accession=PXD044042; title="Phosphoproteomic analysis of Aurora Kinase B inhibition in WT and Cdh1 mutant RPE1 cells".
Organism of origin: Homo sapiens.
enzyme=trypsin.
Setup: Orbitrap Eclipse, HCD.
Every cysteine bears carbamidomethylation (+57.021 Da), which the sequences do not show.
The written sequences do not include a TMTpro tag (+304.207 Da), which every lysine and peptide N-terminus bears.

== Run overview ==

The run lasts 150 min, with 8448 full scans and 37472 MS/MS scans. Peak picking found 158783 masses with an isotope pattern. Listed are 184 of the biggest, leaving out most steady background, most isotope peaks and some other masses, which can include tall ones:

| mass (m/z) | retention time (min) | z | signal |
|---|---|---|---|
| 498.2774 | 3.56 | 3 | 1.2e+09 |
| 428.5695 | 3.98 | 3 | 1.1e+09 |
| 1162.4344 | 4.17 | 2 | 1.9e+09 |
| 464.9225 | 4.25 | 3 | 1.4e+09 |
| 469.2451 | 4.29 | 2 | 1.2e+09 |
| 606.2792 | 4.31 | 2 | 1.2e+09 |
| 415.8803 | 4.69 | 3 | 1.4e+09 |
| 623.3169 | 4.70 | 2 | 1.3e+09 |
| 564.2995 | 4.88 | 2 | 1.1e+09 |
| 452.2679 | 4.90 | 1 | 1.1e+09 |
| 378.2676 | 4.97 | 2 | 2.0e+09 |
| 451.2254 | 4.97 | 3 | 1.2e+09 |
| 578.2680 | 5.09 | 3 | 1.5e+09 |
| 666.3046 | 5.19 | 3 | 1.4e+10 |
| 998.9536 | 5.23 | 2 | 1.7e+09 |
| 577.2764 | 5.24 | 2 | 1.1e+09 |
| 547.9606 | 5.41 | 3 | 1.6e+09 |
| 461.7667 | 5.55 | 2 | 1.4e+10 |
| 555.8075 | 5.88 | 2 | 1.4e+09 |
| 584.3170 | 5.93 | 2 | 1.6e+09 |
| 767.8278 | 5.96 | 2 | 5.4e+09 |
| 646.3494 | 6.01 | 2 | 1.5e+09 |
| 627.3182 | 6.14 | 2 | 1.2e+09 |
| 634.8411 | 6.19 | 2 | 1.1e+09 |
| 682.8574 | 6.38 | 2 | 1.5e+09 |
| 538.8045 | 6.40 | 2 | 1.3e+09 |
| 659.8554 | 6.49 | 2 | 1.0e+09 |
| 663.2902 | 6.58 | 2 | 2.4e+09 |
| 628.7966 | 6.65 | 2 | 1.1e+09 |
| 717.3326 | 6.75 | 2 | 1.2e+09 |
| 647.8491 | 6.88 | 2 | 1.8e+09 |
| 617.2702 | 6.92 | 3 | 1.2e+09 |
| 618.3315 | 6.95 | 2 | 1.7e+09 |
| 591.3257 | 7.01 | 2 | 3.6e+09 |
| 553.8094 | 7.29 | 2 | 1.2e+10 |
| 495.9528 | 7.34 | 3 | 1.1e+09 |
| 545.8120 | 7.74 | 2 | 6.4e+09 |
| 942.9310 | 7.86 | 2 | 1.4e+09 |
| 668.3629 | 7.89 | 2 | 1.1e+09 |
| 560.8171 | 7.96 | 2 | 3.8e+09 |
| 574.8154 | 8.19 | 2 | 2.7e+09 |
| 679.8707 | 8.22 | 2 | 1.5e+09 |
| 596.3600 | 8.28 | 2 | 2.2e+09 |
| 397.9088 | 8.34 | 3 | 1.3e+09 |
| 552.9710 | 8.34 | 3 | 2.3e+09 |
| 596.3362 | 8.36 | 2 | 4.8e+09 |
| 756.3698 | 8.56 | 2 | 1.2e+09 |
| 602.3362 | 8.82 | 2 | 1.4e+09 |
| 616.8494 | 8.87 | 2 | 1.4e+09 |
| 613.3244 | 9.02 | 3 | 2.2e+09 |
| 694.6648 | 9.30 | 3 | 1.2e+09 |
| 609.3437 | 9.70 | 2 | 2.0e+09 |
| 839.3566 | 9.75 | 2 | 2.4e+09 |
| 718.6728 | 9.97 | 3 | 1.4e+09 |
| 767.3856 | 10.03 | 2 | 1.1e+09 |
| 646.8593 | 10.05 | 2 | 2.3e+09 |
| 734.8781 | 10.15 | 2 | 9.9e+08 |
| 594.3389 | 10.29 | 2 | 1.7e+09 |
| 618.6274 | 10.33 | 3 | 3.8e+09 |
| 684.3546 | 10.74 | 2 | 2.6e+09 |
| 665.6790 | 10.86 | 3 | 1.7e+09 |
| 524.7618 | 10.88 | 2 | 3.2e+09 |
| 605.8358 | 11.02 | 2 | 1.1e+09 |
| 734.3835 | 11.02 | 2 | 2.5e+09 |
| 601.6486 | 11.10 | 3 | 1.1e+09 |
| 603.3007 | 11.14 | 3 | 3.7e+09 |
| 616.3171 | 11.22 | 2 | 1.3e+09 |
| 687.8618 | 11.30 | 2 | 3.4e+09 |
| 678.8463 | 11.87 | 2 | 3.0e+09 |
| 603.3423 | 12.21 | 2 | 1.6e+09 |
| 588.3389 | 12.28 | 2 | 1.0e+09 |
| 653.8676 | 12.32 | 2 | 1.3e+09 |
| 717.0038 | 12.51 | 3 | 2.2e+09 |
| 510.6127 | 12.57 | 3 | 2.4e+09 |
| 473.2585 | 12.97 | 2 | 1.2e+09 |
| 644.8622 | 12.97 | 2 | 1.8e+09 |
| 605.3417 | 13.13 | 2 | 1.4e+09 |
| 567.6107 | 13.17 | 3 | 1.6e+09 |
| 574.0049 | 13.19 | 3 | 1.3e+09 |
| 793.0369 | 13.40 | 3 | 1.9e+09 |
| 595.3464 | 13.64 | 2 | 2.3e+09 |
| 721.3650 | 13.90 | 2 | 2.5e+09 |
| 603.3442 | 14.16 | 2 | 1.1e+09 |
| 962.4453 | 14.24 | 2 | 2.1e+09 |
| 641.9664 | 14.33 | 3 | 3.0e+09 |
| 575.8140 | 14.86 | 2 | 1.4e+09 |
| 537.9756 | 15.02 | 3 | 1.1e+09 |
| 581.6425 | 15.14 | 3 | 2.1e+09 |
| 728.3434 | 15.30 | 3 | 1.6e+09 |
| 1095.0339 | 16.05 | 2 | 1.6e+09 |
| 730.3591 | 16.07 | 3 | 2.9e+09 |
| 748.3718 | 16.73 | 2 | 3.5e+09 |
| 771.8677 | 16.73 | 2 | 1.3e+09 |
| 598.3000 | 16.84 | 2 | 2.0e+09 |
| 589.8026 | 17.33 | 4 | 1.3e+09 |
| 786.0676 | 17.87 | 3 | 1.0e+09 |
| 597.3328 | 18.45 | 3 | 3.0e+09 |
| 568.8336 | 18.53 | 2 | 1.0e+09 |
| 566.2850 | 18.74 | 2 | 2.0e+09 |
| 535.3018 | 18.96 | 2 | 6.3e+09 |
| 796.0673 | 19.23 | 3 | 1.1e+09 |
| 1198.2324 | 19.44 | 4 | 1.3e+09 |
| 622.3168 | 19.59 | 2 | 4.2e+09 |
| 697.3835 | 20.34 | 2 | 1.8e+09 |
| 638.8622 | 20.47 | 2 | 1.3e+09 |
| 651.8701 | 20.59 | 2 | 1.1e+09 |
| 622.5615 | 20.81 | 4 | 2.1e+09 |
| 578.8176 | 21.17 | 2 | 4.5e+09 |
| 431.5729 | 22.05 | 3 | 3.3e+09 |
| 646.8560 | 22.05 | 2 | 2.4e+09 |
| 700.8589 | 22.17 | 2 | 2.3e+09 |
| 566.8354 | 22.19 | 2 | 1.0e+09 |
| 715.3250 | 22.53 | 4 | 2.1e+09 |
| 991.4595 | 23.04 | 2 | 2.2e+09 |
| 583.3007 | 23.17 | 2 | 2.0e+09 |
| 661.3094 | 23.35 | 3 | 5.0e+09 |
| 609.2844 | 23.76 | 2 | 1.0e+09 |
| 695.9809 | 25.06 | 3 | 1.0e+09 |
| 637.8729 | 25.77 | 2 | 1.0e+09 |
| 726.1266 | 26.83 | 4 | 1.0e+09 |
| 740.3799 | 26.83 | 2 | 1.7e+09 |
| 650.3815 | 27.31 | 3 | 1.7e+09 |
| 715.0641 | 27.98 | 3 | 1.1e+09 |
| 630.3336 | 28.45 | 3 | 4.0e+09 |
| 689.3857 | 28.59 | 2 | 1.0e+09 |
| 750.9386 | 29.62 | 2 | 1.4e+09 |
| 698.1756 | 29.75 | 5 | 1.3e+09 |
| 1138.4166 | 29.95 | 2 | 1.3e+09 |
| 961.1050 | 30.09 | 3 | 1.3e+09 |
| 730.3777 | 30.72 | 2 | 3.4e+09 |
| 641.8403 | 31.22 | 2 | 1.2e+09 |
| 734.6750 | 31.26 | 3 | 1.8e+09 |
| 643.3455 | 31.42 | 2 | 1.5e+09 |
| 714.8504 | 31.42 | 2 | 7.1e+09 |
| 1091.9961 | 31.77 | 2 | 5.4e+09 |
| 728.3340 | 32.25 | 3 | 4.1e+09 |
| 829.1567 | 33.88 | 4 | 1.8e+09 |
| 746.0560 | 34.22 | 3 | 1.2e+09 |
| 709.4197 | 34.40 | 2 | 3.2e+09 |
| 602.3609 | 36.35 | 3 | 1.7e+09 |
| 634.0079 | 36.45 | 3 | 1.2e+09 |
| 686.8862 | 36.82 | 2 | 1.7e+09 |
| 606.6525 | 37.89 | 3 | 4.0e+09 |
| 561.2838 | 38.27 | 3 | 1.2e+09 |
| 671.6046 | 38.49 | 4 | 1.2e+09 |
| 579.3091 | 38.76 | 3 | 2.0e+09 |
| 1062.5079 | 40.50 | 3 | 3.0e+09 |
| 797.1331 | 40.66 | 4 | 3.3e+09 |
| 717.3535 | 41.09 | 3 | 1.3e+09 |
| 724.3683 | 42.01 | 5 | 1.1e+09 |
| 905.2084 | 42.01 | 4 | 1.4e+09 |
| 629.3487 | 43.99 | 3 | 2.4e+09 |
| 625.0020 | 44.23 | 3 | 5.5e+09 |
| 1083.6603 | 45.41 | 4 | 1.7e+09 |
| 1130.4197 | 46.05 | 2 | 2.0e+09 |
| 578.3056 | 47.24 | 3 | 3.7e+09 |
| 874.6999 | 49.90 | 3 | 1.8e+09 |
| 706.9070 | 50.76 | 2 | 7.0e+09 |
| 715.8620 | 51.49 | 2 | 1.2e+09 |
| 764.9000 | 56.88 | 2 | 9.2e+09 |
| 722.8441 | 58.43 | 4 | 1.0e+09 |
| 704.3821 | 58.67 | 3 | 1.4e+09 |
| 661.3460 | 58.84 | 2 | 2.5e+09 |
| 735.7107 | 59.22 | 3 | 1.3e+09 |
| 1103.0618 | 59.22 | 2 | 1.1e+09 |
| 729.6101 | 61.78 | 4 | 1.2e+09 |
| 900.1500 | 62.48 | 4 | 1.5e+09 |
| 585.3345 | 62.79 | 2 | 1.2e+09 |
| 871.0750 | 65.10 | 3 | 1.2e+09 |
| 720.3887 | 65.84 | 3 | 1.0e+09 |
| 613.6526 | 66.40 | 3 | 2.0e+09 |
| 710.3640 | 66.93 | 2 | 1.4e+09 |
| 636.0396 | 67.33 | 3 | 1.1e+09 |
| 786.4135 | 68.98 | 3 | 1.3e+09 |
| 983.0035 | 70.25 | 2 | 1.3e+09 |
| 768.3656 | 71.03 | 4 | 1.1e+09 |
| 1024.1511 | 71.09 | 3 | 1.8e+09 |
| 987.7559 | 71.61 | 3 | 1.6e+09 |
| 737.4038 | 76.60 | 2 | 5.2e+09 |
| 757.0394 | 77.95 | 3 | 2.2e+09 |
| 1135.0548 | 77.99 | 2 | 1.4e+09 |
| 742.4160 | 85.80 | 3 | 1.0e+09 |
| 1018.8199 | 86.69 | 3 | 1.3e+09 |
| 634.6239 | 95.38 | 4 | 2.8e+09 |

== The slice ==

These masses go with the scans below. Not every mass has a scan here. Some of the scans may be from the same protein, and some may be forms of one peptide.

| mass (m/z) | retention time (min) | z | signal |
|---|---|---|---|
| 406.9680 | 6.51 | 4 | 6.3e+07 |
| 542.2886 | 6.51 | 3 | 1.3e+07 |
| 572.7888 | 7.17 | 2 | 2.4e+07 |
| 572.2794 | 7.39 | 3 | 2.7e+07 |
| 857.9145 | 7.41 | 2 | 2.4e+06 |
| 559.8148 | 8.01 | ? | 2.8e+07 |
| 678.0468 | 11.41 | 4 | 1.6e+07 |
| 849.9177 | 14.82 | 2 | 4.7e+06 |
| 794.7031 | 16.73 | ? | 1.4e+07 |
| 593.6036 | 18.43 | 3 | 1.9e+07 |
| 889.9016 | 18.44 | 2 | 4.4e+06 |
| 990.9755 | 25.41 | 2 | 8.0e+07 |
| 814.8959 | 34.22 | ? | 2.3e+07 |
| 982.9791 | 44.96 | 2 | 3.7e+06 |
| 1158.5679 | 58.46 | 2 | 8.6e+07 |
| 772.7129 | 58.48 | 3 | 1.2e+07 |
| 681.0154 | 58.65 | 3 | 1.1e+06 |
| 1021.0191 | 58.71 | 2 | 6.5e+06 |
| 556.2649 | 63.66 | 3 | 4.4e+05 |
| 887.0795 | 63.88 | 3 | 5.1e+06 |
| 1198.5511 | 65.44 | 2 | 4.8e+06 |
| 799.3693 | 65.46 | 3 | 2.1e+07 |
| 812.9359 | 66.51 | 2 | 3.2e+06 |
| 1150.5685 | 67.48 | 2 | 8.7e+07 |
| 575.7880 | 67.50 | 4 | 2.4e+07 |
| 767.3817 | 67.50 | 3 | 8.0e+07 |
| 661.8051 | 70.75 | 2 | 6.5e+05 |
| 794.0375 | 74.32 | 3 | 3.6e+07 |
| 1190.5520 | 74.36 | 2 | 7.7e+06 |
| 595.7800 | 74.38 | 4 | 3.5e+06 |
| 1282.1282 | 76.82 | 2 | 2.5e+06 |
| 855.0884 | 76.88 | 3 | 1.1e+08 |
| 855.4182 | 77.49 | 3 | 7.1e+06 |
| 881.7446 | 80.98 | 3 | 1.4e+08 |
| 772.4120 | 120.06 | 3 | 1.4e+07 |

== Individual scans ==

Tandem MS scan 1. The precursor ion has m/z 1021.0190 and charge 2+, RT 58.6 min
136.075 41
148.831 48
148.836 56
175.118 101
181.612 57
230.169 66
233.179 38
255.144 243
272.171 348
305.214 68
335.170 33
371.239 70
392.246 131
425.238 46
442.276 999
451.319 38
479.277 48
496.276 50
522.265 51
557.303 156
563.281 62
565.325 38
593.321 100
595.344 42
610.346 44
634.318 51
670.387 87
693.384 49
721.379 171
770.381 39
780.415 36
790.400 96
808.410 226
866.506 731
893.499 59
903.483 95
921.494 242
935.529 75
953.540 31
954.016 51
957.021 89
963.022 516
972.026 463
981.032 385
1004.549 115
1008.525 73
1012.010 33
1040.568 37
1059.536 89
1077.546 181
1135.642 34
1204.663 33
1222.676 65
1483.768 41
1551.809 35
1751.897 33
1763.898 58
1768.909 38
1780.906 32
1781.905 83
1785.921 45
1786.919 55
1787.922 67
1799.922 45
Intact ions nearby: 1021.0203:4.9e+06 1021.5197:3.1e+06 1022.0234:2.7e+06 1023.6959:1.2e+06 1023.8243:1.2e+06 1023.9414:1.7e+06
Rank 1: SSNQSISS[Phospho]PVLDAVPR
Chance of being right: 98%
From: Serine/arginine repetitive matrix protein 2 (SRRM2, Q9UQ35)
Matched peaks:
y1: 175.12
y2-17: 255.14
y2: 272.17
whole tag: 305.21
y3: 371.24
b1: 392.25
internal-PVLD: 425.24
y4: 442.28
b2: 479.28
internal-PVLDA: 496.28
y5: 557.30
a3: 565.33
b3: 593.32
internal-PVLDAV: 595.34
y6: 670.39
a4: 693.38
b4: 721.38
a5: 780.42
b5-18: 790.40
b5: 808.41
y8: 866.51
a6: 893.50
b6-18: 903.48
b6: 921.49
y9-98: 935.53
parent-98^2: 972.03
b7: 1008.53
parent-18^2: 1012.01
b8-98: 1077.55
y11-98: 1135.64
y12-98: 1222.68
y15-98: 1551.81

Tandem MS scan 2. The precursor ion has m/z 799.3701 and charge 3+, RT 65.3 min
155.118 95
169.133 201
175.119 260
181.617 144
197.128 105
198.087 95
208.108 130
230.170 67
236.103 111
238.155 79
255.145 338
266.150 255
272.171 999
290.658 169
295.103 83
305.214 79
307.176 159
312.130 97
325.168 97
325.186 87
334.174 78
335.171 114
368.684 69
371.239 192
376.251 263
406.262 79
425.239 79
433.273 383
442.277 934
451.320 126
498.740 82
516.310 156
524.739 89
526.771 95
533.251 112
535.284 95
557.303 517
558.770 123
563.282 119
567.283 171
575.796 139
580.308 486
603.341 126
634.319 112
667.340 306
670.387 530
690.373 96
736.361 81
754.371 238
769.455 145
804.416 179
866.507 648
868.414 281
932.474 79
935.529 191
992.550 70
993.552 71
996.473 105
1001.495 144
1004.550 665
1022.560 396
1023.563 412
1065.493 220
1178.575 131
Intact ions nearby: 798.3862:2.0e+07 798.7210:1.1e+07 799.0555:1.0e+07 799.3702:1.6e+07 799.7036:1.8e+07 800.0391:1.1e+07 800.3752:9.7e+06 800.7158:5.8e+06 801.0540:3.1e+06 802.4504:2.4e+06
Against scan 1, this peptide measures about 355.07 Da heavier. The peaks in common include scan 1's y1, y2, y3, y4, y5, y6 and y8.
Rank 1: AGM[Oxidation]SSNQS[Phospho]ISS[Phospho]PVLDAVPR
Chance of being right: 98%
From: Serine/arginine repetitive matrix protein 2 (SRRM2, Q9UQ35)
Matched peaks:
internal-PV-28: 169.13
y1: 175.12
internal-PV: 197.13
y2-17: 255.15
y2: 272.17
whole tag: 305.21
y3: 371.24
b1: 376.25
internal-PVLD: 425.24
b2: 433.27
y4: 442.28
b3-64: 516.31
y5: 557.30
b3: 580.31
b4-64: 603.34
b4: 667.34
y6: 670.39
b5-64: 690.37
b5-18: 736.36
b5: 754.37
y7: 769.46
b6-64: 804.42
y8: 866.51
b6: 868.41
b7-64: 932.47
y9-98: 935.53
b7: 996.47
y10-98: 1022.56
y10-98 iso1: 1023.56
b8-98: 1065.49
b9-98: 1178.58

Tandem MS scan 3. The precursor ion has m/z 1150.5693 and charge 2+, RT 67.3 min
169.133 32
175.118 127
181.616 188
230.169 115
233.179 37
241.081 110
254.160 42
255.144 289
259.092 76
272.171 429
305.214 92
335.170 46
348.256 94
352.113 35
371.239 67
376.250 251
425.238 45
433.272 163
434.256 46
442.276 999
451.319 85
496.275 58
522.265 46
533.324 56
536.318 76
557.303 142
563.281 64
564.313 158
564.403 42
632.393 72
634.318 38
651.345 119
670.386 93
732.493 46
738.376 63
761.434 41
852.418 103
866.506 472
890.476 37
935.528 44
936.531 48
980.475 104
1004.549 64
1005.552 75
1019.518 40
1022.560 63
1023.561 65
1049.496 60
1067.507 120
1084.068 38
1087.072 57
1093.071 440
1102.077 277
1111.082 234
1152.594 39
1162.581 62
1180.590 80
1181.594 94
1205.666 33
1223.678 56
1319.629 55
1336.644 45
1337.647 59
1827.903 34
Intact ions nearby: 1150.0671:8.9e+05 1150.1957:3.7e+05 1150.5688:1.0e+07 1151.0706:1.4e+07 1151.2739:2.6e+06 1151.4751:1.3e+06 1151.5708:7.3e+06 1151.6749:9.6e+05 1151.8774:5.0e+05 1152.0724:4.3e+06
Relative to scan 2, this peptide measures about 95.96 Da lighter. The peaks in common include that scan's b2, y1, y2, y3, y4, y5, y6 and y8.
Rank 1: AGMSSNQSISS[Phospho]PVLDAVPR
Chance of being right: 98%
From: Serine/arginine repetitive matrix protein 2 (SRRM2, Q9UQ35)
Matched peaks:
y1: 175.12
y2-18: 254.16
y2-17: 255.14
y2: 272.17
whole tag: 305.21
a1: 348.26
y3: 371.24
b1: 376.25
internal-PVLD: 425.24
b2: 433.27
y4: 442.28
internal-PVLDA: 496.28
a3: 536.32
y5: 557.30
b3: 564.31
b4: 651.35
y6: 670.39
b5: 738.38
b6: 852.42
y8: 866.51
y9-98: 935.53
y9-98 iso1: 936.53
b7: 980.48
y10-98: 1022.56
y10-98 iso1: 1023.56
b8-18: 1049.50
b8: 1067.51
a9: 1152.59
b9-18: 1162.58
b9: 1180.59
b9 iso1: 1181.59
b11-98: 1336.64
b11-98 iso1: 1337.65

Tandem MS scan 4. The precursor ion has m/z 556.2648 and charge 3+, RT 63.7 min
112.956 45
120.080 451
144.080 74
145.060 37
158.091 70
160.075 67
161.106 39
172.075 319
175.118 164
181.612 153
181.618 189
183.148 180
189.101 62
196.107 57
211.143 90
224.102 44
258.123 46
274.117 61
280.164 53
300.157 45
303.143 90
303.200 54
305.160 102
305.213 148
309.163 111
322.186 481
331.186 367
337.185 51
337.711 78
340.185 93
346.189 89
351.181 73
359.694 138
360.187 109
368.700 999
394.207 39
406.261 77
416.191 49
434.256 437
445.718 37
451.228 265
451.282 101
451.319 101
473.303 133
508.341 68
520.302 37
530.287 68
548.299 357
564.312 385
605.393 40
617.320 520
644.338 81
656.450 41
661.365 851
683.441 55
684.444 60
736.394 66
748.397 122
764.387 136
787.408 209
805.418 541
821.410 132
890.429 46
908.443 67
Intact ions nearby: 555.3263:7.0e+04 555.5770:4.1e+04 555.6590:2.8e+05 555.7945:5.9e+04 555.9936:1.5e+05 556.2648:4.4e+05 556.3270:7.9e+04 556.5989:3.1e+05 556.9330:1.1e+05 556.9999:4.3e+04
Rank 1: ENS[Phospho]FGSPLEFR
Chance of being right: 99%
From: Serine/arginine repetitive matrix protein 2 (SRRM2, Q9UQ35)
Matched peaks:
Imm-F: 120.08
internal-GS: 145.06
y1-17: 158.09
y1: 175.12
internal-PL-28: 183.15
internal-PL: 211.14
y2-17: 305.16
whole tag: 305.21
y2: 322.19
y5^2: 331.19
internal-PLE: 340.19
y7-18^2: 394.21
a1: 406.26
b1: 434.26
y3: 451.23
a2: 520.30
b2-18: 530.29
b2: 548.30
y4: 564.31
b3-98: 617.32
y5-17: 644.34
y5: 661.37
y6: 748.40
b4-98: 764.39
y7-18: 787.41
y7: 805.42
b5-98: 821.41
b6-98: 908.44

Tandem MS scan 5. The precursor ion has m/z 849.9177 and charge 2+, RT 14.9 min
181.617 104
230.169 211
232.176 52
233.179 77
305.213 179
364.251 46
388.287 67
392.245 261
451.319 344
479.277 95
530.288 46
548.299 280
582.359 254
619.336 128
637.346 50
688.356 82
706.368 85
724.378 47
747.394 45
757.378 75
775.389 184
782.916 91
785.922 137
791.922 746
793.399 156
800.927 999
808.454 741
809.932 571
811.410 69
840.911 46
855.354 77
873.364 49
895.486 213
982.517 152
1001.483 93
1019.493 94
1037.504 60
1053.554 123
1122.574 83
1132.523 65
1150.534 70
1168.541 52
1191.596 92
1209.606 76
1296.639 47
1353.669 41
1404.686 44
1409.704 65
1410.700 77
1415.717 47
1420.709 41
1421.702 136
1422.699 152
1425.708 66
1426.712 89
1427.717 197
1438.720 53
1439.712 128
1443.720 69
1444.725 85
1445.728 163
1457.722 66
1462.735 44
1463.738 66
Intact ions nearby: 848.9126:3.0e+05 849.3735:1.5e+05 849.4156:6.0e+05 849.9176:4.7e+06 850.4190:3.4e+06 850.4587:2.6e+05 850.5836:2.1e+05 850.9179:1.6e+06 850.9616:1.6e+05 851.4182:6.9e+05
Rank 1: SSS[Phospho]ASSPEMK
Chance of being right: 95%
From: Serine/arginine repetitive matrix protein 2 (SRRM2, Q9UQ35)
Matched peaks:
whole tag: 305.21
a1: 364.25
b1: 392.25
y1: 451.32
b2: 479.28
b3-98: 548.30
y2: 582.36
b4-98: 619.34
b5-98: 706.37
b6-98: 793.40
parent-98^2: 800.93
y4: 808.45
parent-18^2: 840.91
b6-18: 873.36
y5: 895.49
y6: 982.52
b8-98: 1019.49
y7: 1053.55
y8-98: 1122.57
b9-98: 1150.53
y9-98: 1209.61

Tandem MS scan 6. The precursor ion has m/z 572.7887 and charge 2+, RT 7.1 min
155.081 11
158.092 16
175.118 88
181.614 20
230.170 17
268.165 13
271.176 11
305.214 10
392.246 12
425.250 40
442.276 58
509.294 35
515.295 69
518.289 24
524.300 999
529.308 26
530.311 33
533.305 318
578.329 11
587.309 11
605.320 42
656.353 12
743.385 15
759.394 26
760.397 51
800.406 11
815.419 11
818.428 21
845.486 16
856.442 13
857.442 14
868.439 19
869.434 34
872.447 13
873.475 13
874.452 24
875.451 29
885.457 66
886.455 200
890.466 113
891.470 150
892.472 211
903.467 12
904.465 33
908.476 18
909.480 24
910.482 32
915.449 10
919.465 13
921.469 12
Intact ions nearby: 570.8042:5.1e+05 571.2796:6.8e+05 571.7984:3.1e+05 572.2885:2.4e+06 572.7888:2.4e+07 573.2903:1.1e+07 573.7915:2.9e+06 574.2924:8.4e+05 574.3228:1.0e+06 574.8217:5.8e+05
Rank 1: SGS[Phospho]SPGLR
Chance of being right: 75%
Competing matches: SGSS[Phospho]PGLR (confidence 10%)
From: Serine/arginine repetitive matrix protein 2 (SRRM2, Q9UQ35)
Matched peaks for the leading candidate:
y1-17: 158.09
y1: 175.12
y2-17: 271.18
whole tag: 305.21
b1: 392.25
y4-17: 425.25
y4: 442.28
b3-98: 518.29
y5: 529.31
b4-98: 605.32
b6-98: 759.39

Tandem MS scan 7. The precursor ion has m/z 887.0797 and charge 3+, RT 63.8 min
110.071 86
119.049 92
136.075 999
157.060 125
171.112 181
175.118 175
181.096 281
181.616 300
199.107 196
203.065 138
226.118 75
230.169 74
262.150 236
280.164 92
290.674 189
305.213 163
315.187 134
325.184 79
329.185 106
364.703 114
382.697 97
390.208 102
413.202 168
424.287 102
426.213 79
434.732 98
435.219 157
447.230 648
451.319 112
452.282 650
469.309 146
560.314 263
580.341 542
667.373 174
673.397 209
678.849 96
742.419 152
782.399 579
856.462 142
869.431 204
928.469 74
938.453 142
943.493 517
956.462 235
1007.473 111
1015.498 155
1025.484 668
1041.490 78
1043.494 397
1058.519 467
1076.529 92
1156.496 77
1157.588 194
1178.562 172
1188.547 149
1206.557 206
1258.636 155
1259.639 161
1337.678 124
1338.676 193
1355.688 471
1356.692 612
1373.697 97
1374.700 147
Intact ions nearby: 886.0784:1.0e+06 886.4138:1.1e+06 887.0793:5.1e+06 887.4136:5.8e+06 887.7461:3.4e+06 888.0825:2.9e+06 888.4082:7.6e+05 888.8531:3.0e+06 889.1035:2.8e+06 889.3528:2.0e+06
Rank 1: FQSDSSSYPTVDSNS[Phospho]LLGQSR
Chance of being right: 99%
From: Serine/arginine repetitive matrix protein 2 (SRRM2, Q9UQ35)
Matched peaks:
Imm-Y: 136.08
internal-LG: 171.11
y1: 175.12
internal-PT-18: 181.10
internal-PT: 199.11
internal-SD: 203.07
y2: 262.15
whole tag: 305.21
y3: 390.21
internal-PTVD: 413.20
a1: 424.29
y4: 447.23
b1: 452.28
y5: 560.31
b2: 580.34
b3: 667.37
y6: 673.40
y7-98: 742.42
b4: 782.40
y8-98: 856.46
b5: 869.43
a6: 928.47
b6-18: 938.45
y9-98: 943.49
b6: 956.46
a7: 1015.50
b7-18: 1025.48
b7: 1043.49
y10-98: 1058.52
y10: 1156.50
y11-98: 1157.59
a8: 1178.56
b8-18: 1188.55
b8: 1206.56
y12-98: 1258.64
y12-98 iso1: 1259.64
y13-98: 1355.69
y13-98 iso1: 1356.69

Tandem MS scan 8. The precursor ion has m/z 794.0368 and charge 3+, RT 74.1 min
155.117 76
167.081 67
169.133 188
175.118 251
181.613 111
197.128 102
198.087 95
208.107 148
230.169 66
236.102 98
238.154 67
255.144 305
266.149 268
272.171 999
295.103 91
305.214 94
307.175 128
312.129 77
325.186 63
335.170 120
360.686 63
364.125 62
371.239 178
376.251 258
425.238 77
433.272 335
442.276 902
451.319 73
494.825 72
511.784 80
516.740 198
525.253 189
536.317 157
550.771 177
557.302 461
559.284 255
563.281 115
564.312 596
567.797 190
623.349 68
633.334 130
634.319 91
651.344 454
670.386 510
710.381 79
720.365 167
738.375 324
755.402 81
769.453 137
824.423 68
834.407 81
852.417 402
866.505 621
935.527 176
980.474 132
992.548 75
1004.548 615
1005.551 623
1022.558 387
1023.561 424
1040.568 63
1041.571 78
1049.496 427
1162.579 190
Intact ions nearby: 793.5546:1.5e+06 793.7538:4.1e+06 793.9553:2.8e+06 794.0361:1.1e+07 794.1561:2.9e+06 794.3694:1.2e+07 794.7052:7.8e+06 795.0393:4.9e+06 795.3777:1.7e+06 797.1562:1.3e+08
Relative to scan 3, the neutral mass is about 79.96 Da heavier. Recurring here: that scan's b7, y1, y2, y3, y4, y5, y6 and y8.
Rank 1: AGMSSNQS[Phospho]ISS[Phospho]PVLDAVPR
Chance of being right: 98%
From: Serine/arginine repetitive matrix protein 2 (SRRM2, Q9UQ35)
Matched peaks:
internal-PV-28: 169.13
y1: 175.12
internal-PV: 197.13
y2-17: 255.14
y2: 272.17
whole tag: 305.21
internal-S[Phospho]PV: 364.13
y3: 371.24
b1: 376.25
internal-PVLD: 425.24
b2: 433.27
y4: 442.28
y10-98^2: 511.78
a3: 536.32
y5: 557.30
b3: 564.31
a4: 623.35
b4-18: 633.33
b4: 651.34
y6: 670.39
a5: 710.38
b5-18: 720.37
b5: 738.38
y7: 769.45
a6: 824.42
b6-18: 834.41
b6: 852.42
y8: 866.51
y9-98: 935.53
b7: 980.47
y10-98: 1022.56
y10-98 iso1: 1023.56
b8-98: 1049.50
b9-98: 1162.58

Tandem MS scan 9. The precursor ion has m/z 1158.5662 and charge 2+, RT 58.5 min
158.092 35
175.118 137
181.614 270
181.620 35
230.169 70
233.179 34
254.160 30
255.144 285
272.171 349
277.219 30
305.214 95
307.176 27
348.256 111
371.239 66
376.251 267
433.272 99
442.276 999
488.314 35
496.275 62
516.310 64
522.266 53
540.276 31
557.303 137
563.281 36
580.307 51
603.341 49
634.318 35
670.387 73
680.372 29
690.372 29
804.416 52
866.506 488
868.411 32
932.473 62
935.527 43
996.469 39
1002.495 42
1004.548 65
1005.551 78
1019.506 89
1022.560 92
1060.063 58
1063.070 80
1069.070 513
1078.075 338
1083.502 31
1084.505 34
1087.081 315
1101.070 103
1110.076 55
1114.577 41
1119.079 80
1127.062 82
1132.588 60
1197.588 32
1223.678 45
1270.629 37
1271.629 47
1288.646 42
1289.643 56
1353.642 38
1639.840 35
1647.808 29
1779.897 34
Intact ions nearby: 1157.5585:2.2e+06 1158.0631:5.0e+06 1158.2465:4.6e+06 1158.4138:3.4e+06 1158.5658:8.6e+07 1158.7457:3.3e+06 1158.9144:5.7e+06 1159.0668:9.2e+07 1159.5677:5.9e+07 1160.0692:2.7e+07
Compared with scan 2, the neutral mass is about 79.97 Da lighter. Recurring here: scan 2's b7, y1, y2, y3, y4, y5, y6 and y8.
Rank 1: AGM[Oxidation]SSNQSISS[Phospho]PVLDAVPR
Chance of being right: 95%
From: Serine/arginine repetitive matrix protein 2 (SRRM2, Q9UQ35)
Matched peaks:
y1-17: 158.09
y1: 175.12
y2-18: 254.16
y2-17: 255.14
y2: 272.17
whole tag: 305.21
a1: 348.26
y3: 371.24
b1: 376.25
b2: 433.27
y4: 442.28
internal-PVLDA: 496.28
b3-64: 516.31
y5-17: 540.28
y5: 557.30
b3: 580.31
b4-64: 603.34
y6: 670.39
b5-64: 690.37
b6-64: 804.42
y8: 866.51
b6: 868.41
b7-64: 932.47
y9-98: 935.53
b7: 996.47
b8-64: 1019.51
y10-98: 1022.56
b8: 1083.50
b8 iso1: 1084.51
b9-64: 1132.59

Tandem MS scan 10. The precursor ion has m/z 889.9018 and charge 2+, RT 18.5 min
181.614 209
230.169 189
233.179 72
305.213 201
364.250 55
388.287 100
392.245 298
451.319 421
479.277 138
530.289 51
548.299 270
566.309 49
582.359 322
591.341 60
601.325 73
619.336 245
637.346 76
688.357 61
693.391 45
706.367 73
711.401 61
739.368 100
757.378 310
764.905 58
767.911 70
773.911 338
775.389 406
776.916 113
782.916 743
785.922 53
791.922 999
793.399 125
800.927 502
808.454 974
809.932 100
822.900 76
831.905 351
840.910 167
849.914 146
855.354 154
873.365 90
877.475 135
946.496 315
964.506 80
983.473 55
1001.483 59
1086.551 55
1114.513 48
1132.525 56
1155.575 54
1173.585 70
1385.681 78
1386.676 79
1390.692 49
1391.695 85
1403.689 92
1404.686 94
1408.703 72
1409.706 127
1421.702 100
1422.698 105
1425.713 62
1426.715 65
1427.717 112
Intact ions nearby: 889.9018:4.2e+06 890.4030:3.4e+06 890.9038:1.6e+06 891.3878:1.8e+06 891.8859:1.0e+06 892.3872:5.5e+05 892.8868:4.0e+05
Relative to scan 5, the neutral mass is about 79.97 Da heavier. Recurring here: scan 5's b1, b2, y1, y2 and y4.
Rank 1: SSSAS[Phospho]S[Phospho]PEMK
Chance of being right: 90%
Competing matches: SSS[Phospho]ASS[Phospho]PEMK (confidence 5%)
From: Serine/arginine repetitive matrix protein 2 (SRRM2, Q9UQ35)
Matched peaks for the leading candidate:
whole tag: 305.21
a1: 364.25
b1: 392.25
y1: 451.32
b2: 479.28
b3-18: 548.30
b3: 566.31
y2: 582.36
b4-18: 619.34
b4: 637.35
y3-18: 693.39
b5-98: 706.37
y3: 711.40
y4: 808.45
parent-98^2: 840.91
b6-98: 873.37
y5-98: 877.48

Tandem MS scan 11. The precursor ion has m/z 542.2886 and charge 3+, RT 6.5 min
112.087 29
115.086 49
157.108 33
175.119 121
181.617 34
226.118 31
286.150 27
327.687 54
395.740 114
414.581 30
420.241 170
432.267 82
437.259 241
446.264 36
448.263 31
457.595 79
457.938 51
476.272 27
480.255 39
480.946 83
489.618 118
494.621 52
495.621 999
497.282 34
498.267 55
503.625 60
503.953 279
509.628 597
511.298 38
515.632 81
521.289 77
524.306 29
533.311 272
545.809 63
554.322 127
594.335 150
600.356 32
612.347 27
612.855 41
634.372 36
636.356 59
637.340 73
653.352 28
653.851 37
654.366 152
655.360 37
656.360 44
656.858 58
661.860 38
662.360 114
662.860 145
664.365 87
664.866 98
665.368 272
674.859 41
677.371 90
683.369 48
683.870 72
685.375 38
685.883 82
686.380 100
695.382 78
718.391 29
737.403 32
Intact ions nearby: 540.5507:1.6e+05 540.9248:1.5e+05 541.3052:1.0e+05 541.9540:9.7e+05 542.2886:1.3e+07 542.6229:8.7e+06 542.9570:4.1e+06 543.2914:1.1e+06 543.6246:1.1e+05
Rank 1: DTLRT[Phospho]PPRER
Chance of being right: 99%
From: Serine/arginine repetitive matrix protein 2 (SRRM2, Q9UQ35)
Matched peaks:
Imm-R-17: 112.09
y1-18: 157.11
y1: 175.12
y2-18: 286.15
y5^2: 327.69
b4^2: 395.74
b1: 420.24
b5-98^2: 437.26
internal-PPRE: 480.26
parent-98^3: 509.63
b2: 521.29
y9-98^2: 554.32
b3: 634.37
y5-18: 636.36
y5-17: 637.34
y5: 654.37
y6-98: 737.40

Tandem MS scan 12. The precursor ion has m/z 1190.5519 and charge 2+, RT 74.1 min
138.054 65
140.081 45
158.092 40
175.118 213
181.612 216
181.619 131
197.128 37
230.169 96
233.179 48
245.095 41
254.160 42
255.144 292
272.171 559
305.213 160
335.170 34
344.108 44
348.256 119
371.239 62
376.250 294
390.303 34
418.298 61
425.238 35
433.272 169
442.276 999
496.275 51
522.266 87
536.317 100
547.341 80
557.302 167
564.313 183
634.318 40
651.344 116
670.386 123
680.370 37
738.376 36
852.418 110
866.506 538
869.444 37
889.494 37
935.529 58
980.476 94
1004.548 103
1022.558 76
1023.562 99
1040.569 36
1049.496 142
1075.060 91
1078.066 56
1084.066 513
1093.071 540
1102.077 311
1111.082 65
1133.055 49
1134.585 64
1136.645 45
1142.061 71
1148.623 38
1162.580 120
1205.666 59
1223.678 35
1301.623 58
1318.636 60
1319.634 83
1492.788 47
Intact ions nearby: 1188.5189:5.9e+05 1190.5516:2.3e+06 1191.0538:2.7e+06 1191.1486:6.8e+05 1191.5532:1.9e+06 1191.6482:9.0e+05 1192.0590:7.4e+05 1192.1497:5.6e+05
The same neutral mass as scan 8, at another charge and at about the same time. Recurring here: that scan's b7, y1, y2, y3, y4, y5, y6 and y8.
Rank 1: AGMSSNQS[Phospho]ISS[Phospho]PVLDAVPR
Chance of being right: 95%
From: Serine/arginine repetitive matrix protein 2 (SRRM2, Q9UQ35)
Matched peaks:
y1-17: 158.09
y1: 175.12
internal-PV: 197.13
y2-18: 254.16
y2-17: 255.14
y2: 272.17
whole tag: 305.21
a1: 348.26
y3: 371.24
b1: 376.25
internal-PVLD: 425.24
b2: 433.27
y4: 442.28
internal-PVLDA: 496.28
a3: 536.32
y5: 557.30
b3: 564.31
b4: 651.34
y6: 670.39
b5: 738.38
b6: 852.42
y8: 866.51
y9-98: 935.53
b7: 980.48
y10-98: 1022.56
b8-98: 1049.50
b9-98: 1162.58

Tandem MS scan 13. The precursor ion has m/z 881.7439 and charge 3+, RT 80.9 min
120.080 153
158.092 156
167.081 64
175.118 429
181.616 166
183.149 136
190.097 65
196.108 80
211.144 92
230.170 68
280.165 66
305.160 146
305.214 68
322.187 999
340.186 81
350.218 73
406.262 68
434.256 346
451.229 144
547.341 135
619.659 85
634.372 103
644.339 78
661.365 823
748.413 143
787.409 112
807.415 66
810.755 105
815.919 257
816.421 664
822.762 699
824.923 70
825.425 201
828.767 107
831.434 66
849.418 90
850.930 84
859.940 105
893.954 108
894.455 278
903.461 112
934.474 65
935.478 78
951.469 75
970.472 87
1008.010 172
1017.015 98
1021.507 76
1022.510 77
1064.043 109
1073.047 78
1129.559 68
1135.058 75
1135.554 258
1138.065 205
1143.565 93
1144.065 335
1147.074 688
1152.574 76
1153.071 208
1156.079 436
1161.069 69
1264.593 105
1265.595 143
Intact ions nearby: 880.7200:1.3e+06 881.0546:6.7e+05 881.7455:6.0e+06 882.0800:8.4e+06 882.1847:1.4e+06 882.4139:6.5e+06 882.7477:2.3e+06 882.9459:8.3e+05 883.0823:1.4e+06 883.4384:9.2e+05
Against scan 4, this peptide measures about 976.44 Da heavier. Recurring here: that scan's b1, y1, y2, y3 and y5.
Rank 1: ELSNS[Phospho]PLRENSFGS[Phospho]PLEFR
Chance of being right: 98%
From: Serine/arginine repetitive matrix protein 2 (SRRM2, Q9UQ35)
Matched peaks:
Imm-F: 120.08
y1-17: 158.09
y1: 175.12
y2-17: 305.16
whole tag: 305.21
y2: 322.19
internal-PLE: 340.19
a1: 406.26
b1: 434.26
y3: 451.23
b2: 547.34
b3: 634.37
y5-17: 644.34
y5: 661.37
b4: 748.41
y7-98: 787.41
y14-98^2: 815.92
y8-98: 934.47
y9-98: 1021.51
y9-98 iso1: 1022.51
y10-98: 1135.55
y11-98: 1264.59
y11-98 iso1: 1265.60

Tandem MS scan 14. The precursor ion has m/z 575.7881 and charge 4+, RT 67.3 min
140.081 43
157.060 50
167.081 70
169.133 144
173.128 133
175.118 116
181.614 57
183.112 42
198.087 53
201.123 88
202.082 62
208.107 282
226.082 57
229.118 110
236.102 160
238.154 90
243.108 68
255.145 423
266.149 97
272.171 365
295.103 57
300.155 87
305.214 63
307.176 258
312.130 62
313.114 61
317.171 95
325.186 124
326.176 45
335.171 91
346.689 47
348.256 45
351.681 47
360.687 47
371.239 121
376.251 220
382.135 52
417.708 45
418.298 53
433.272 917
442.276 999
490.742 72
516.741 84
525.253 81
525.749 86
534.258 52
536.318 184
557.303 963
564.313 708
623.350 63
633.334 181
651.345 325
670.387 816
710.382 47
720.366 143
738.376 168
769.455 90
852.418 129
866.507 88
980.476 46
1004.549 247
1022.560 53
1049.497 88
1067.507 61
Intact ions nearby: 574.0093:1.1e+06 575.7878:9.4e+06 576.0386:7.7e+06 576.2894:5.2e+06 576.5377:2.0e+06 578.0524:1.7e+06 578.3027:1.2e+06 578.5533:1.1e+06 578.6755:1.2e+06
The same neutral mass as scan 3, in a different charge state and at about the same time. Recurring here: that scan's b8, y1, y2, y3, y4, y5, y6 and y8.
Rank 1: AGMSSNQSISS[Phospho]PVLDAVPR
Chance of being right: 70%
Competing matches: AGMSSNQSIS[Phospho]SPVLDAVPR (confidence 25%)
From: Serine/arginine repetitive matrix protein 2 (SRRM2, Q9UQ35)
Matched peaks for the leading candidate:
internal-SI-28: 173.13
y1: 175.12
internal-SI-18: 183.11
internal-SI: 201.12
internal-SN: 202.08
internal-LD: 229.12
internal-NQ: 243.11
y2-17: 255.15
y2: 272.17
internal-LDA: 300.16
whole tag: 305.21
a1: 348.26
y3: 371.24
b1: 376.25
b2: 433.27
y4: 442.28
a3: 536.32
y5: 557.30
b3: 564.31
a4: 623.35
b4-18: 633.33
b4: 651.35
y6: 670.39
a5: 710.38
b5-18: 720.37
b5: 738.38
y7: 769.46
b6: 852.42
y8: 866.51
b7: 980.48
y10-98: 1022.56
b8-18: 1049.50
b8: 1067.51

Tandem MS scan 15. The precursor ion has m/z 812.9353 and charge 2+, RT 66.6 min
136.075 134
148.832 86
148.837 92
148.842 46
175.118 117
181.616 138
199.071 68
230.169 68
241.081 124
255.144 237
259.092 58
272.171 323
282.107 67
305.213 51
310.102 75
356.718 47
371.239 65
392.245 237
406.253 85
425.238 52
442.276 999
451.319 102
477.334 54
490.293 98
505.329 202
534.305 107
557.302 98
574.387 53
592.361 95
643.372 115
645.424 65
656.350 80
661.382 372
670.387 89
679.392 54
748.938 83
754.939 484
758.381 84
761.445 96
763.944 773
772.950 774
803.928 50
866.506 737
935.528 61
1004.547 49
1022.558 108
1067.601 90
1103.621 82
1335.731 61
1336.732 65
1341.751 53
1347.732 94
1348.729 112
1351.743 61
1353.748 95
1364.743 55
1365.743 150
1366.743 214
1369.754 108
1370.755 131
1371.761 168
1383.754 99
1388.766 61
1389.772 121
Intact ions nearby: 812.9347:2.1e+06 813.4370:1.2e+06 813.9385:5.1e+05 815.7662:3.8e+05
Relative to scan 1, the neutral mass is about 416.17 Da lighter. The peaks in common include that scan's b1, y1, y2, y3, y4, y5, y6 and y8. Moved by the same mass: that scan's b6 to 505.33 (b2 here), b7 to 592.36 (b3 here).
Rank 1: SISS[Phospho]PVLDAVPR
Chance of being right: 99%
From: Serine/arginine repetitive matrix protein 2 (SRRM2, Q9UQ35)
Matched peaks:
y1: 175.12
y2-17: 255.14
y2: 272.17
whole tag: 305.21
y3: 371.24
b1: 392.25
internal-PVLD: 425.24
y4: 442.28
a2: 477.33
b2: 505.33
y5: 557.30
b3: 592.36
b4-98: 661.38
y6: 670.39
parent-98^2: 763.94
parent-18^2: 803.93
y8: 866.51
y9-98: 935.53
y10-98: 1022.56

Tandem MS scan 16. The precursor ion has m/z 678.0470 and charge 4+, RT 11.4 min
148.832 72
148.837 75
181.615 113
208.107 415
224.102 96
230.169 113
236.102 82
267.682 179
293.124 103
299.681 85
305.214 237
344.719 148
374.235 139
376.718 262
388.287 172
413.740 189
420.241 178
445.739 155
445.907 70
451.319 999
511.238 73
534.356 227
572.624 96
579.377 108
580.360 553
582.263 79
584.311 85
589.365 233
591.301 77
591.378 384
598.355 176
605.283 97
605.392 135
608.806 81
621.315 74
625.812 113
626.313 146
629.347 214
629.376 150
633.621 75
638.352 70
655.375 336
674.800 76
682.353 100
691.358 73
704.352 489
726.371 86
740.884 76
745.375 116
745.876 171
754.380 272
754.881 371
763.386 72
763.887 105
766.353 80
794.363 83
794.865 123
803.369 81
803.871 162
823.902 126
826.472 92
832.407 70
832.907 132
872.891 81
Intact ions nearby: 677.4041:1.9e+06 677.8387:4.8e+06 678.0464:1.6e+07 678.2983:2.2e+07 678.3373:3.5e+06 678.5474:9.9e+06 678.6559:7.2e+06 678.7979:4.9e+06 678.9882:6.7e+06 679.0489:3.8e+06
Rank 1: DGSGT[Phospho]PSRHS[Phospho]LSGSS[Phospho]PGM[Oxidation]K
Chance of being right: 35%
Competing matches: DGSGT[Phospho]PSRHSLS[Phospho]GSS[Phospho]PGM[Oxidation]K (confidence 20%); DGSGT[Phospho]PSRHSLSGS[Phospho]S[Phospho]PGM[Oxidation]K (confidence 15%); DGSGT[Phospho]PSRHS[Phospho]LSGS[Phospho]SPGM[Oxidation]K (confidence 5%)
From: Serine/arginine repetitive matrix protein 2 (SRRM2, Q9UQ35), if the peptide is right
Matched peaks for the leading candidate:
y2-64^2: 267.68
y2^2: 299.68
whole tag: 305.21
y4-64^2: 344.72
y4^2: 376.72
b1: 420.24
y1: 451.32
y2-64: 534.36
b9-98^2: 591.30
y3-64: 591.38
y2: 598.36
b4: 621.32
y3-17: 638.35
y3: 655.38
b10-98^2: 674.80
b5-98: 704.35
b13-98^2: 803.37

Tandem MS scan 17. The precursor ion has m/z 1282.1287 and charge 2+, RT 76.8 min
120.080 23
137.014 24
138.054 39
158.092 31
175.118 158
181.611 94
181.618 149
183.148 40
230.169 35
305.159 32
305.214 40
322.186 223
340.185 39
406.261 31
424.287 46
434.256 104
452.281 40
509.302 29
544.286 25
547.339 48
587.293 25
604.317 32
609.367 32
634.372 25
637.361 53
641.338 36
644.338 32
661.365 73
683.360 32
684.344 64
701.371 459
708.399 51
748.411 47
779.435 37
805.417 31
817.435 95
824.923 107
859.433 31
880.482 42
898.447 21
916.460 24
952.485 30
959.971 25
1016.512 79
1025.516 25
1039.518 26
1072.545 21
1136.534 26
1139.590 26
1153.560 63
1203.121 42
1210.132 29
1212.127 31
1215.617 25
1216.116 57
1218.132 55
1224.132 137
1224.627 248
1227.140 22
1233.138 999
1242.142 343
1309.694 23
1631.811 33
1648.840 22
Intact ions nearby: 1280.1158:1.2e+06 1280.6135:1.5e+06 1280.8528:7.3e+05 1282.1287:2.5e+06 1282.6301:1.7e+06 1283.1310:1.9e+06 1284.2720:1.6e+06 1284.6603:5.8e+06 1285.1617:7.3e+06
Compared with scan 13, this peptide measures about 79.97 Da lighter. The peaks in common include that scan's b1, b2, b3, b4, y1, y2 and y5.
Rank 1: ELSNS[Phospho]PLRENSFGSPLEFR
Chance of being right: 99%
From: Serine/arginine repetitive matrix protein 2 (SRRM2, Q9UQ35)
Matched peaks:
Imm-F: 120.08
y1-17: 158.09
y1: 175.12
y2-17: 305.16
whole tag: 305.21
y2: 322.19
internal-PLE: 340.19
a1: 406.26
b1: 434.26
b2: 547.34
b3: 634.37
y5-17: 644.34
y5: 661.37
b4: 748.41
y7: 805.42
b5-98: 817.44
y14^2: 824.92
y16-98^2: 916.46
y8: 952.49
y17-98^2: 959.97
y18-98^2: 1016.51
y9: 1039.52
b17-98^2: 1072.55
y10-17: 1136.53
y10: 1153.56
parent-98^2: 1233.14
y14-17: 1631.81
y14: 1648.84

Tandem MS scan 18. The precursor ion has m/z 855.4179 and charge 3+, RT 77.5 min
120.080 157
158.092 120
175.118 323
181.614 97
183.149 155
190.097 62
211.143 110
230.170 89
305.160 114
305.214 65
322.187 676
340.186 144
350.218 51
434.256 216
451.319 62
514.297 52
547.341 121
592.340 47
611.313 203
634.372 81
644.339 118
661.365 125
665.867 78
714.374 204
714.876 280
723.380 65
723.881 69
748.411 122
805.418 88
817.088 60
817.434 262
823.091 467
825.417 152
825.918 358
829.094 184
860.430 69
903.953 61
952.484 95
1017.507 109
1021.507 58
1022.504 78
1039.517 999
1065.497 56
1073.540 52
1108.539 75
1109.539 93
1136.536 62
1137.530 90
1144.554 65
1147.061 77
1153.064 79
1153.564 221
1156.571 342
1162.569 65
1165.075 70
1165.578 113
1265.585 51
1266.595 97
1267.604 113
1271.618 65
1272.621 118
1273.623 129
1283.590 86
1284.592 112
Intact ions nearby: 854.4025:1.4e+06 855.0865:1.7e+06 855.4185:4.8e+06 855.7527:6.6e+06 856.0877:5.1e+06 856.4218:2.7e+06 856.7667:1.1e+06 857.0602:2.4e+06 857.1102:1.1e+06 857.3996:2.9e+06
Rank 1: ELSNS[Phospho]PLRENSFGSPLEFR at M+1
Chance of being right: 75%
Competing matches: ELSNSPLREN[Deamidated]S[Phospho]FGSPLEFR (confidence 15%)
From: Serine/arginine repetitive matrix protein 2 (SRRM2, Q9UQ35)
Matched peaks for the leading candidate:
Imm-F: 120.08
y1-17: 158.09
y1: 175.12
internal-PL-28: 183.15
internal-PL: 211.14
y2-17: 305.16
whole tag: 305.21
y2: 322.19
internal-PLE: 340.19
b1: 434.26
b2: 547.34
b8-98^2: 592.34
b3: 634.37
y5-17: 644.34
y5: 661.37
b4: 748.41
y7: 805.42
b5-98: 817.43
y8: 952.48
y9-18: 1021.51
y9-18 iso1: 1022.50
y9: 1039.52
y18^2: 1065.50
y10-17: 1136.54
y10-17 iso1: 1137.53
y10: 1153.56
y11-17: 1265.59
y11-17 iso1: 1266.60
y11-17 iso2: 1267.60

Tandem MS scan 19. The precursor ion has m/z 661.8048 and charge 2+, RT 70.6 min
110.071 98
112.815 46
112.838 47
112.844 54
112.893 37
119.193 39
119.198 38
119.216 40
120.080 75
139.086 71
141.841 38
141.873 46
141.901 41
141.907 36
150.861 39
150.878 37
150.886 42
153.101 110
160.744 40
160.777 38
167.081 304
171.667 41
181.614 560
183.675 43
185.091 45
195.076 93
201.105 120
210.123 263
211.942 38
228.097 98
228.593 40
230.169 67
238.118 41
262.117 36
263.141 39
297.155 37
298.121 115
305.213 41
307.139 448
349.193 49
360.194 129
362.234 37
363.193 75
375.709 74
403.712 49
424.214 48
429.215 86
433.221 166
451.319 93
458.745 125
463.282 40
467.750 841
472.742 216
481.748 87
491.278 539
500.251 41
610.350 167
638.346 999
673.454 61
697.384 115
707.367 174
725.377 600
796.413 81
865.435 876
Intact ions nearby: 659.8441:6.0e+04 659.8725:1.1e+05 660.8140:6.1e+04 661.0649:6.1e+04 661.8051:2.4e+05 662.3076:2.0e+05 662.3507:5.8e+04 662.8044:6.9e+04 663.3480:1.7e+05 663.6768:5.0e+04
Rank 1: GEFSAS[Phospho]PML
Chance of being right: 99%
From: Serine/arginine repetitive matrix protein 2 (SRRM2, Q9UQ35)
Matched peaks:
Imm-F: 120.08
y2: 263.14
whole tag: 305.21
y3: 360.19
b1: 362.23
y4-98: 429.22
a2: 463.28
b2: 491.28
y5-98: 500.25
a3: 610.35
b3: 638.35
a4: 697.38
b4-18: 707.37
b4: 725.38
b5: 796.41
b6-98: 865.44

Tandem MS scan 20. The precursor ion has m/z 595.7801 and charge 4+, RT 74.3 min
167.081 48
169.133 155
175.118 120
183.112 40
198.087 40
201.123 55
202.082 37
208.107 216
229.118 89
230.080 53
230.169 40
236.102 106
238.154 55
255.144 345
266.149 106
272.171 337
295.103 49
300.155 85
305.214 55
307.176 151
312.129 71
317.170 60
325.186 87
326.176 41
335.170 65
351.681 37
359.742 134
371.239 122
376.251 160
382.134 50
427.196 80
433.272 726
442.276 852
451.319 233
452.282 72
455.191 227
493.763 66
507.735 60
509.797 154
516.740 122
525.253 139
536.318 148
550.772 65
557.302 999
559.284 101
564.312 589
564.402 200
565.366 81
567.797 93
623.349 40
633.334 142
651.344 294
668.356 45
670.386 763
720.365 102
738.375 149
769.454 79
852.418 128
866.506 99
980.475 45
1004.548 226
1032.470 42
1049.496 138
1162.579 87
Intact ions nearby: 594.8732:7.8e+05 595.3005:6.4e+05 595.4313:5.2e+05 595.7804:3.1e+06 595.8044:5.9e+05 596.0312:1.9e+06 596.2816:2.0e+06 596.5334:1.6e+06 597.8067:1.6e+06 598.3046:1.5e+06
Same neutral mass as scan 12, at another charge and at about the same time. The peaks in common include that scan's b7, y1, y2, y3, y4, y5, y6 and y8.
Rank 1: AGMSSNQS[Phospho]ISS[Phospho]PVLDAVPR
Chance of being right: 75%
Competing matches: AGMSSNQS[Phospho]IS[Phospho]SPVLDAVPR (confidence 15%); AGMSSNQSIS[Phospho]S[Phospho]PVLDAVPR (confidence 10%)
From: Serine/arginine repetitive matrix protein 2 (SRRM2, Q9UQ35)
Matched peaks for the leading candidate:
y1: 175.12
internal-IS-18: 183.11
internal-IS: 201.12
internal-SN: 202.08
internal-LD: 229.12
y2-17: 255.14
y2: 272.17
internal-LDA: 300.16
whole tag: 305.21
y3: 371.24
b1: 376.25
b2: 433.27
y4: 442.28
a3: 536.32
y5: 557.30
b3: 564.31
a4: 623.35
b4-18: 633.33
b4: 651.34
y6: 670.39
b5-18: 720.37
b5: 738.38
y7: 769.45
b6: 852.42
y8: 866.51
b7: 980.48
b8-98: 1049.50
b9-98: 1162.58

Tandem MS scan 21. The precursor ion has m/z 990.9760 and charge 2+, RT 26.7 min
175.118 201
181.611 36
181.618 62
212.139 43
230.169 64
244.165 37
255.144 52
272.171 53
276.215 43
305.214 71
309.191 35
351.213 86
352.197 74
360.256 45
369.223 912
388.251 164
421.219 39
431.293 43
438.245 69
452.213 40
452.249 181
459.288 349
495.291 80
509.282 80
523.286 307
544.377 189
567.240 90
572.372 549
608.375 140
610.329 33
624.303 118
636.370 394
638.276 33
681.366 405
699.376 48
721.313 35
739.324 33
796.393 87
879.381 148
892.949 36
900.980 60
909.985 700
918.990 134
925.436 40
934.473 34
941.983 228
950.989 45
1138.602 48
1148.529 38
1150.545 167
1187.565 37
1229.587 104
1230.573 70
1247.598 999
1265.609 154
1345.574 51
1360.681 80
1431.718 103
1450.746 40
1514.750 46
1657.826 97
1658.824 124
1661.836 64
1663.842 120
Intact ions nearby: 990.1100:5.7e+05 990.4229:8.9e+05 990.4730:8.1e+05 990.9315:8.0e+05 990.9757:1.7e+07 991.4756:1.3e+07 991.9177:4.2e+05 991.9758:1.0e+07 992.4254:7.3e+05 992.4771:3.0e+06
Rank 1: M[Oxidation]ALPPQEDATAS[Phospho]PPR
Chance of being right: 98%
From: Serine/arginine repetitive matrix protein 2 (SRRM2, Q9UQ35)
Matched peaks:
y1: 175.12
y2-17: 255.14
y2: 272.17
whole tag: 305.21
y3-18: 351.21
y3-17: 352.20
y3: 369.22
y4-98: 438.25
internal-PPQE: 452.21
b1: 452.25
b2-64: 459.29
a2: 495.29
y5-98: 509.28
b2: 523.29
internal-PPQED: 567.24
b3-64: 572.37
a3: 608.38
y6-98: 610.33
y12-98^2: 624.30
b3: 636.37
internal-PPQEDA: 638.28
y7-98: 681.37
y13-17^2: 721.31
y8-98: 796.39
y9-98: 925.44
parent-98^2: 941.98
b8-64: 1138.60
y11-98: 1150.55
y12-98: 1247.60
y12: 1345.57
y13-98: 1360.68
y14-98: 1431.72
b12-98: 1514.75

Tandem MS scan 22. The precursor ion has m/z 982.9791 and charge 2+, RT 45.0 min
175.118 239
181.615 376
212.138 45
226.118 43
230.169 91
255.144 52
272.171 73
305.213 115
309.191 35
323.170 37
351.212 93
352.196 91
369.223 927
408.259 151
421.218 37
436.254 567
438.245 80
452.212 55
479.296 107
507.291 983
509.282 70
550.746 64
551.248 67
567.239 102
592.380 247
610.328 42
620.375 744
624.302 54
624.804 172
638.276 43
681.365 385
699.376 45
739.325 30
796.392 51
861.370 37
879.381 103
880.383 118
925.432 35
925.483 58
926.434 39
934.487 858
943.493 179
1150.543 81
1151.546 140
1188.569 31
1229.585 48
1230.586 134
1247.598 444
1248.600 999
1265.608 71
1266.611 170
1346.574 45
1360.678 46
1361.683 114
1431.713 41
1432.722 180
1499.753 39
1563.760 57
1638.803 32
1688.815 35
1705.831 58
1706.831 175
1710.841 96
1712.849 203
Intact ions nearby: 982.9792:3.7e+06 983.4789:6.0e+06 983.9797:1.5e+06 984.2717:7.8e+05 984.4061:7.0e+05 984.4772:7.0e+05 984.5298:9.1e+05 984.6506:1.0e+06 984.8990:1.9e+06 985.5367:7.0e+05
Compared with scan 21, this peptide measures about 15.99 Da lighter. Shared peaks include that scan's y1, y2 and y3. Shifted by that mass: that scan's b1 to 436.25, b2 to 507.29, b3 to 620.38.
Rank 1: MALPPQEDATAS[Phospho]PPR
Chance of being right: 95%
From: Serine/arginine repetitive matrix protein 2 (SRRM2, Q9UQ35)
Matched peaks:
y1: 175.12
internal-PQ: 226.12
y2-17: 255.14
y2: 272.17
whole tag: 305.21
internal-PPQ: 323.17
y3-18: 351.21
y3-17: 352.20
y3: 369.22
a1: 408.26
b1: 436.25
y4-98: 438.25
internal-PPQE: 452.21
a2: 479.30
b2: 507.29
y5-98: 509.28
internal-PPQED: 567.24
a3: 592.38
y6-98: 610.33
b3: 620.38
y12-98^2: 624.30
internal-PPQEDA: 638.28
y7-98: 681.37
y8-98: 796.39
y9-98: 925.43
y9-98 iso1: 926.43
y11-98: 1150.54
y12-98: 1247.60
y13-98: 1360.68
y14-98: 1431.71

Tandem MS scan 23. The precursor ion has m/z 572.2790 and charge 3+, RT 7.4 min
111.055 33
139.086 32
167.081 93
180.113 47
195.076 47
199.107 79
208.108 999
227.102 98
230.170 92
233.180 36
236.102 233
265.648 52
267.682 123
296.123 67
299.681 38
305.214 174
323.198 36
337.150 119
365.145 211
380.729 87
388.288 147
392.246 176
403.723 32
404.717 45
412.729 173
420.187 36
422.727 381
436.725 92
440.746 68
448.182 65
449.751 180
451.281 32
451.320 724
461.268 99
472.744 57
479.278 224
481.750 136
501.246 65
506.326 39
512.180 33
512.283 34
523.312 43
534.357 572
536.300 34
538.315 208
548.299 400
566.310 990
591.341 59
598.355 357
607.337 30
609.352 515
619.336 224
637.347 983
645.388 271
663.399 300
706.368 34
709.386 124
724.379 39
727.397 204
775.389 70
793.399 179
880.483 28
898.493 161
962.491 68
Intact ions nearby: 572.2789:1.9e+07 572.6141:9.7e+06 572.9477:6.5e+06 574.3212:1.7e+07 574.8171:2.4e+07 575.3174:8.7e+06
Relative to scan 5, this peptide measures about 15.99 Da heavier. Recurring here: that scan's b1, b2 and y1. Moved by the same mass: that scan's y2 to 598.36.
Rank 1: SSSASS[Phospho]PEM[Oxidation]K
Chance of being right: 98%
From: Serine/arginine repetitive matrix protein 2 (SRRM2, Q9UQ35)
Matched peaks:
internal-PE-28: 199.11
internal-PE: 227.10
y2-64^2: 267.68
y2^2: 299.68
whole tag: 305.21
y4-64^2: 380.73
b1: 392.25
y4-18^2: 403.72
y4^2: 412.73
a2: 451.28
y1: 451.32
b2-18: 461.27
b2: 479.28
y2-64: 534.36
a3: 538.32
b3-18: 548.30
b3: 566.31
y2: 598.36
a4: 609.35
b4-18: 619.34
b4: 637.35
y3-64: 663.40
b5-18: 706.37
y3-18: 709.39
b5: 724.38
y3: 727.40
b6-98: 793.40

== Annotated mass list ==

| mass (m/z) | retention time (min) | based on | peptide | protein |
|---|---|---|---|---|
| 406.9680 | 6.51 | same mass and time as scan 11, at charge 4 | DTLRT[Phospho]PPRER | SRRM2 |
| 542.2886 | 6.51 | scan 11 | DTLRT[Phospho]PPRER | SRRM2 |
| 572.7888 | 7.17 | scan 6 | SGS[Phospho]SPGLR (site uncertain) | SRRM2 |
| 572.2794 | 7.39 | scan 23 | SSSASS[Phospho]PEM[Oxidation]K | SRRM2 |
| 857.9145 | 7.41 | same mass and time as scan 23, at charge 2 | SSSASS[Phospho]PEM[Oxidation]K | SRRM2 |
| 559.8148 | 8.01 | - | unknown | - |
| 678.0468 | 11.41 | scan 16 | DGSGT[Phospho]PSRHS[Phospho]LSGSS[Phospho]PGM[Oxidation]K (only a guess) | SRRM2, if the peptide is right |
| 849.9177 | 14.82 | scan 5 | SSS[Phospho]ASSPEMK | SRRM2 |
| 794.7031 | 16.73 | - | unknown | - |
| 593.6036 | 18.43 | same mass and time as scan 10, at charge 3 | SSSAS[Phospho]S[Phospho]PEMK (site uncertain) | SRRM2 |
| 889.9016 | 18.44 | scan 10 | SSSAS[Phospho]S[Phospho]PEMK (site uncertain) | SRRM2 |
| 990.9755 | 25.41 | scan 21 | M[Oxidation]ALPPQEDATAS[Phospho]PPR | SRRM2 |
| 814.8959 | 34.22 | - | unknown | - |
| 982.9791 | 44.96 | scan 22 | MALPPQEDATAS[Phospho]PPR | SRRM2 |
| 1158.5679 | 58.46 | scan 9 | AGM[Oxidation]SSNQSISS[Phospho]PVLDAVPR | SRRM2 |
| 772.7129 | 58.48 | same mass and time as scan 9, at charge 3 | AGM[Oxidation]SSNQSISS[Phospho]PVLDAVPR | SRRM2 |
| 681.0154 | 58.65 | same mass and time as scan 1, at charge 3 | SSNQSISS[Phospho]PVLDAVPR | SRRM2 |
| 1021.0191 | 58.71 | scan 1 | SSNQSISS[Phospho]PVLDAVPR | SRRM2 |
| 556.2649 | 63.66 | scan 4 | ENS[Phospho]FGSPLEFR | SRRM2 |
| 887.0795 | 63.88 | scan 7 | FQSDSSSYPTVDSNS[Phospho]LLGQSR | SRRM2 |
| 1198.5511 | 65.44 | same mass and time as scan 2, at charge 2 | AGM[Oxidation]SSNQS[Phospho]ISS[Phospho]PVLDAVPR | SRRM2 |
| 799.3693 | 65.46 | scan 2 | AGM[Oxidation]SSNQS[Phospho]ISS[Phospho]PVLDAVPR | SRRM2 |
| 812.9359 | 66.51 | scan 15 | SISS[Phospho]PVLDAVPR | SRRM2 |
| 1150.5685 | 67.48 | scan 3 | AGMSSNQSISS[Phospho]PVLDAVPR | SRRM2 |
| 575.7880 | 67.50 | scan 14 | AGMSSNQSISS[Phospho]PVLDAVPR (site uncertain) | SRRM2 |
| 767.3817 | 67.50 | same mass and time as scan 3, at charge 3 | AGMSSNQSISS[Phospho]PVLDAVPR | SRRM2 |
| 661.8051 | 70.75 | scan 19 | GEFSAS[Phospho]PML | SRRM2 |
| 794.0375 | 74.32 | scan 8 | AGMSSNQS[Phospho]ISS[Phospho]PVLDAVPR | SRRM2 |
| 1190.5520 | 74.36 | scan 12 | AGMSSNQS[Phospho]ISS[Phospho]PVLDAVPR | SRRM2 |
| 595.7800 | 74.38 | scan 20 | AGMSSNQS[Phospho]ISS[Phospho]PVLDAVPR (site uncertain) | SRRM2 |
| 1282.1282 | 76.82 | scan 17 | ELSNS[Phospho]PLRENSFGSPLEFR | SRRM2 |
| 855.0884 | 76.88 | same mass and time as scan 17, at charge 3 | ELSNS[Phospho]PLRENSFGSPLEFR | SRRM2 |
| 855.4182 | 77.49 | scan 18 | ELSNS[Phospho]PLRENSFGSPLEFR at M+1 (modification uncertain) | SRRM2 |
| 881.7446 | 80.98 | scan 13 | ELSNS[Phospho]PLRENSFGS[Phospho]PLEFR | SRRM2 |
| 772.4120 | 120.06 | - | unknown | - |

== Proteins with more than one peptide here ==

- Scans 1, 2, 3, 4, 5, 6, 7, 8, 9, 10, 11, 12, 13, 14, 15, 17, 18, 19, 20, 21, 22 and 23: 11 peptides of Serine/arginine repetitive matrix protein 2 (SRRM2, Q9UQ35). These scans cover residues 1119-1127, 1138-1158, 1168-1182, 1204-1213, 1316-1334, 1394-1412, 1419-1428 and 1441-1448 of its 2752 residues. Scan 16 may belong here too.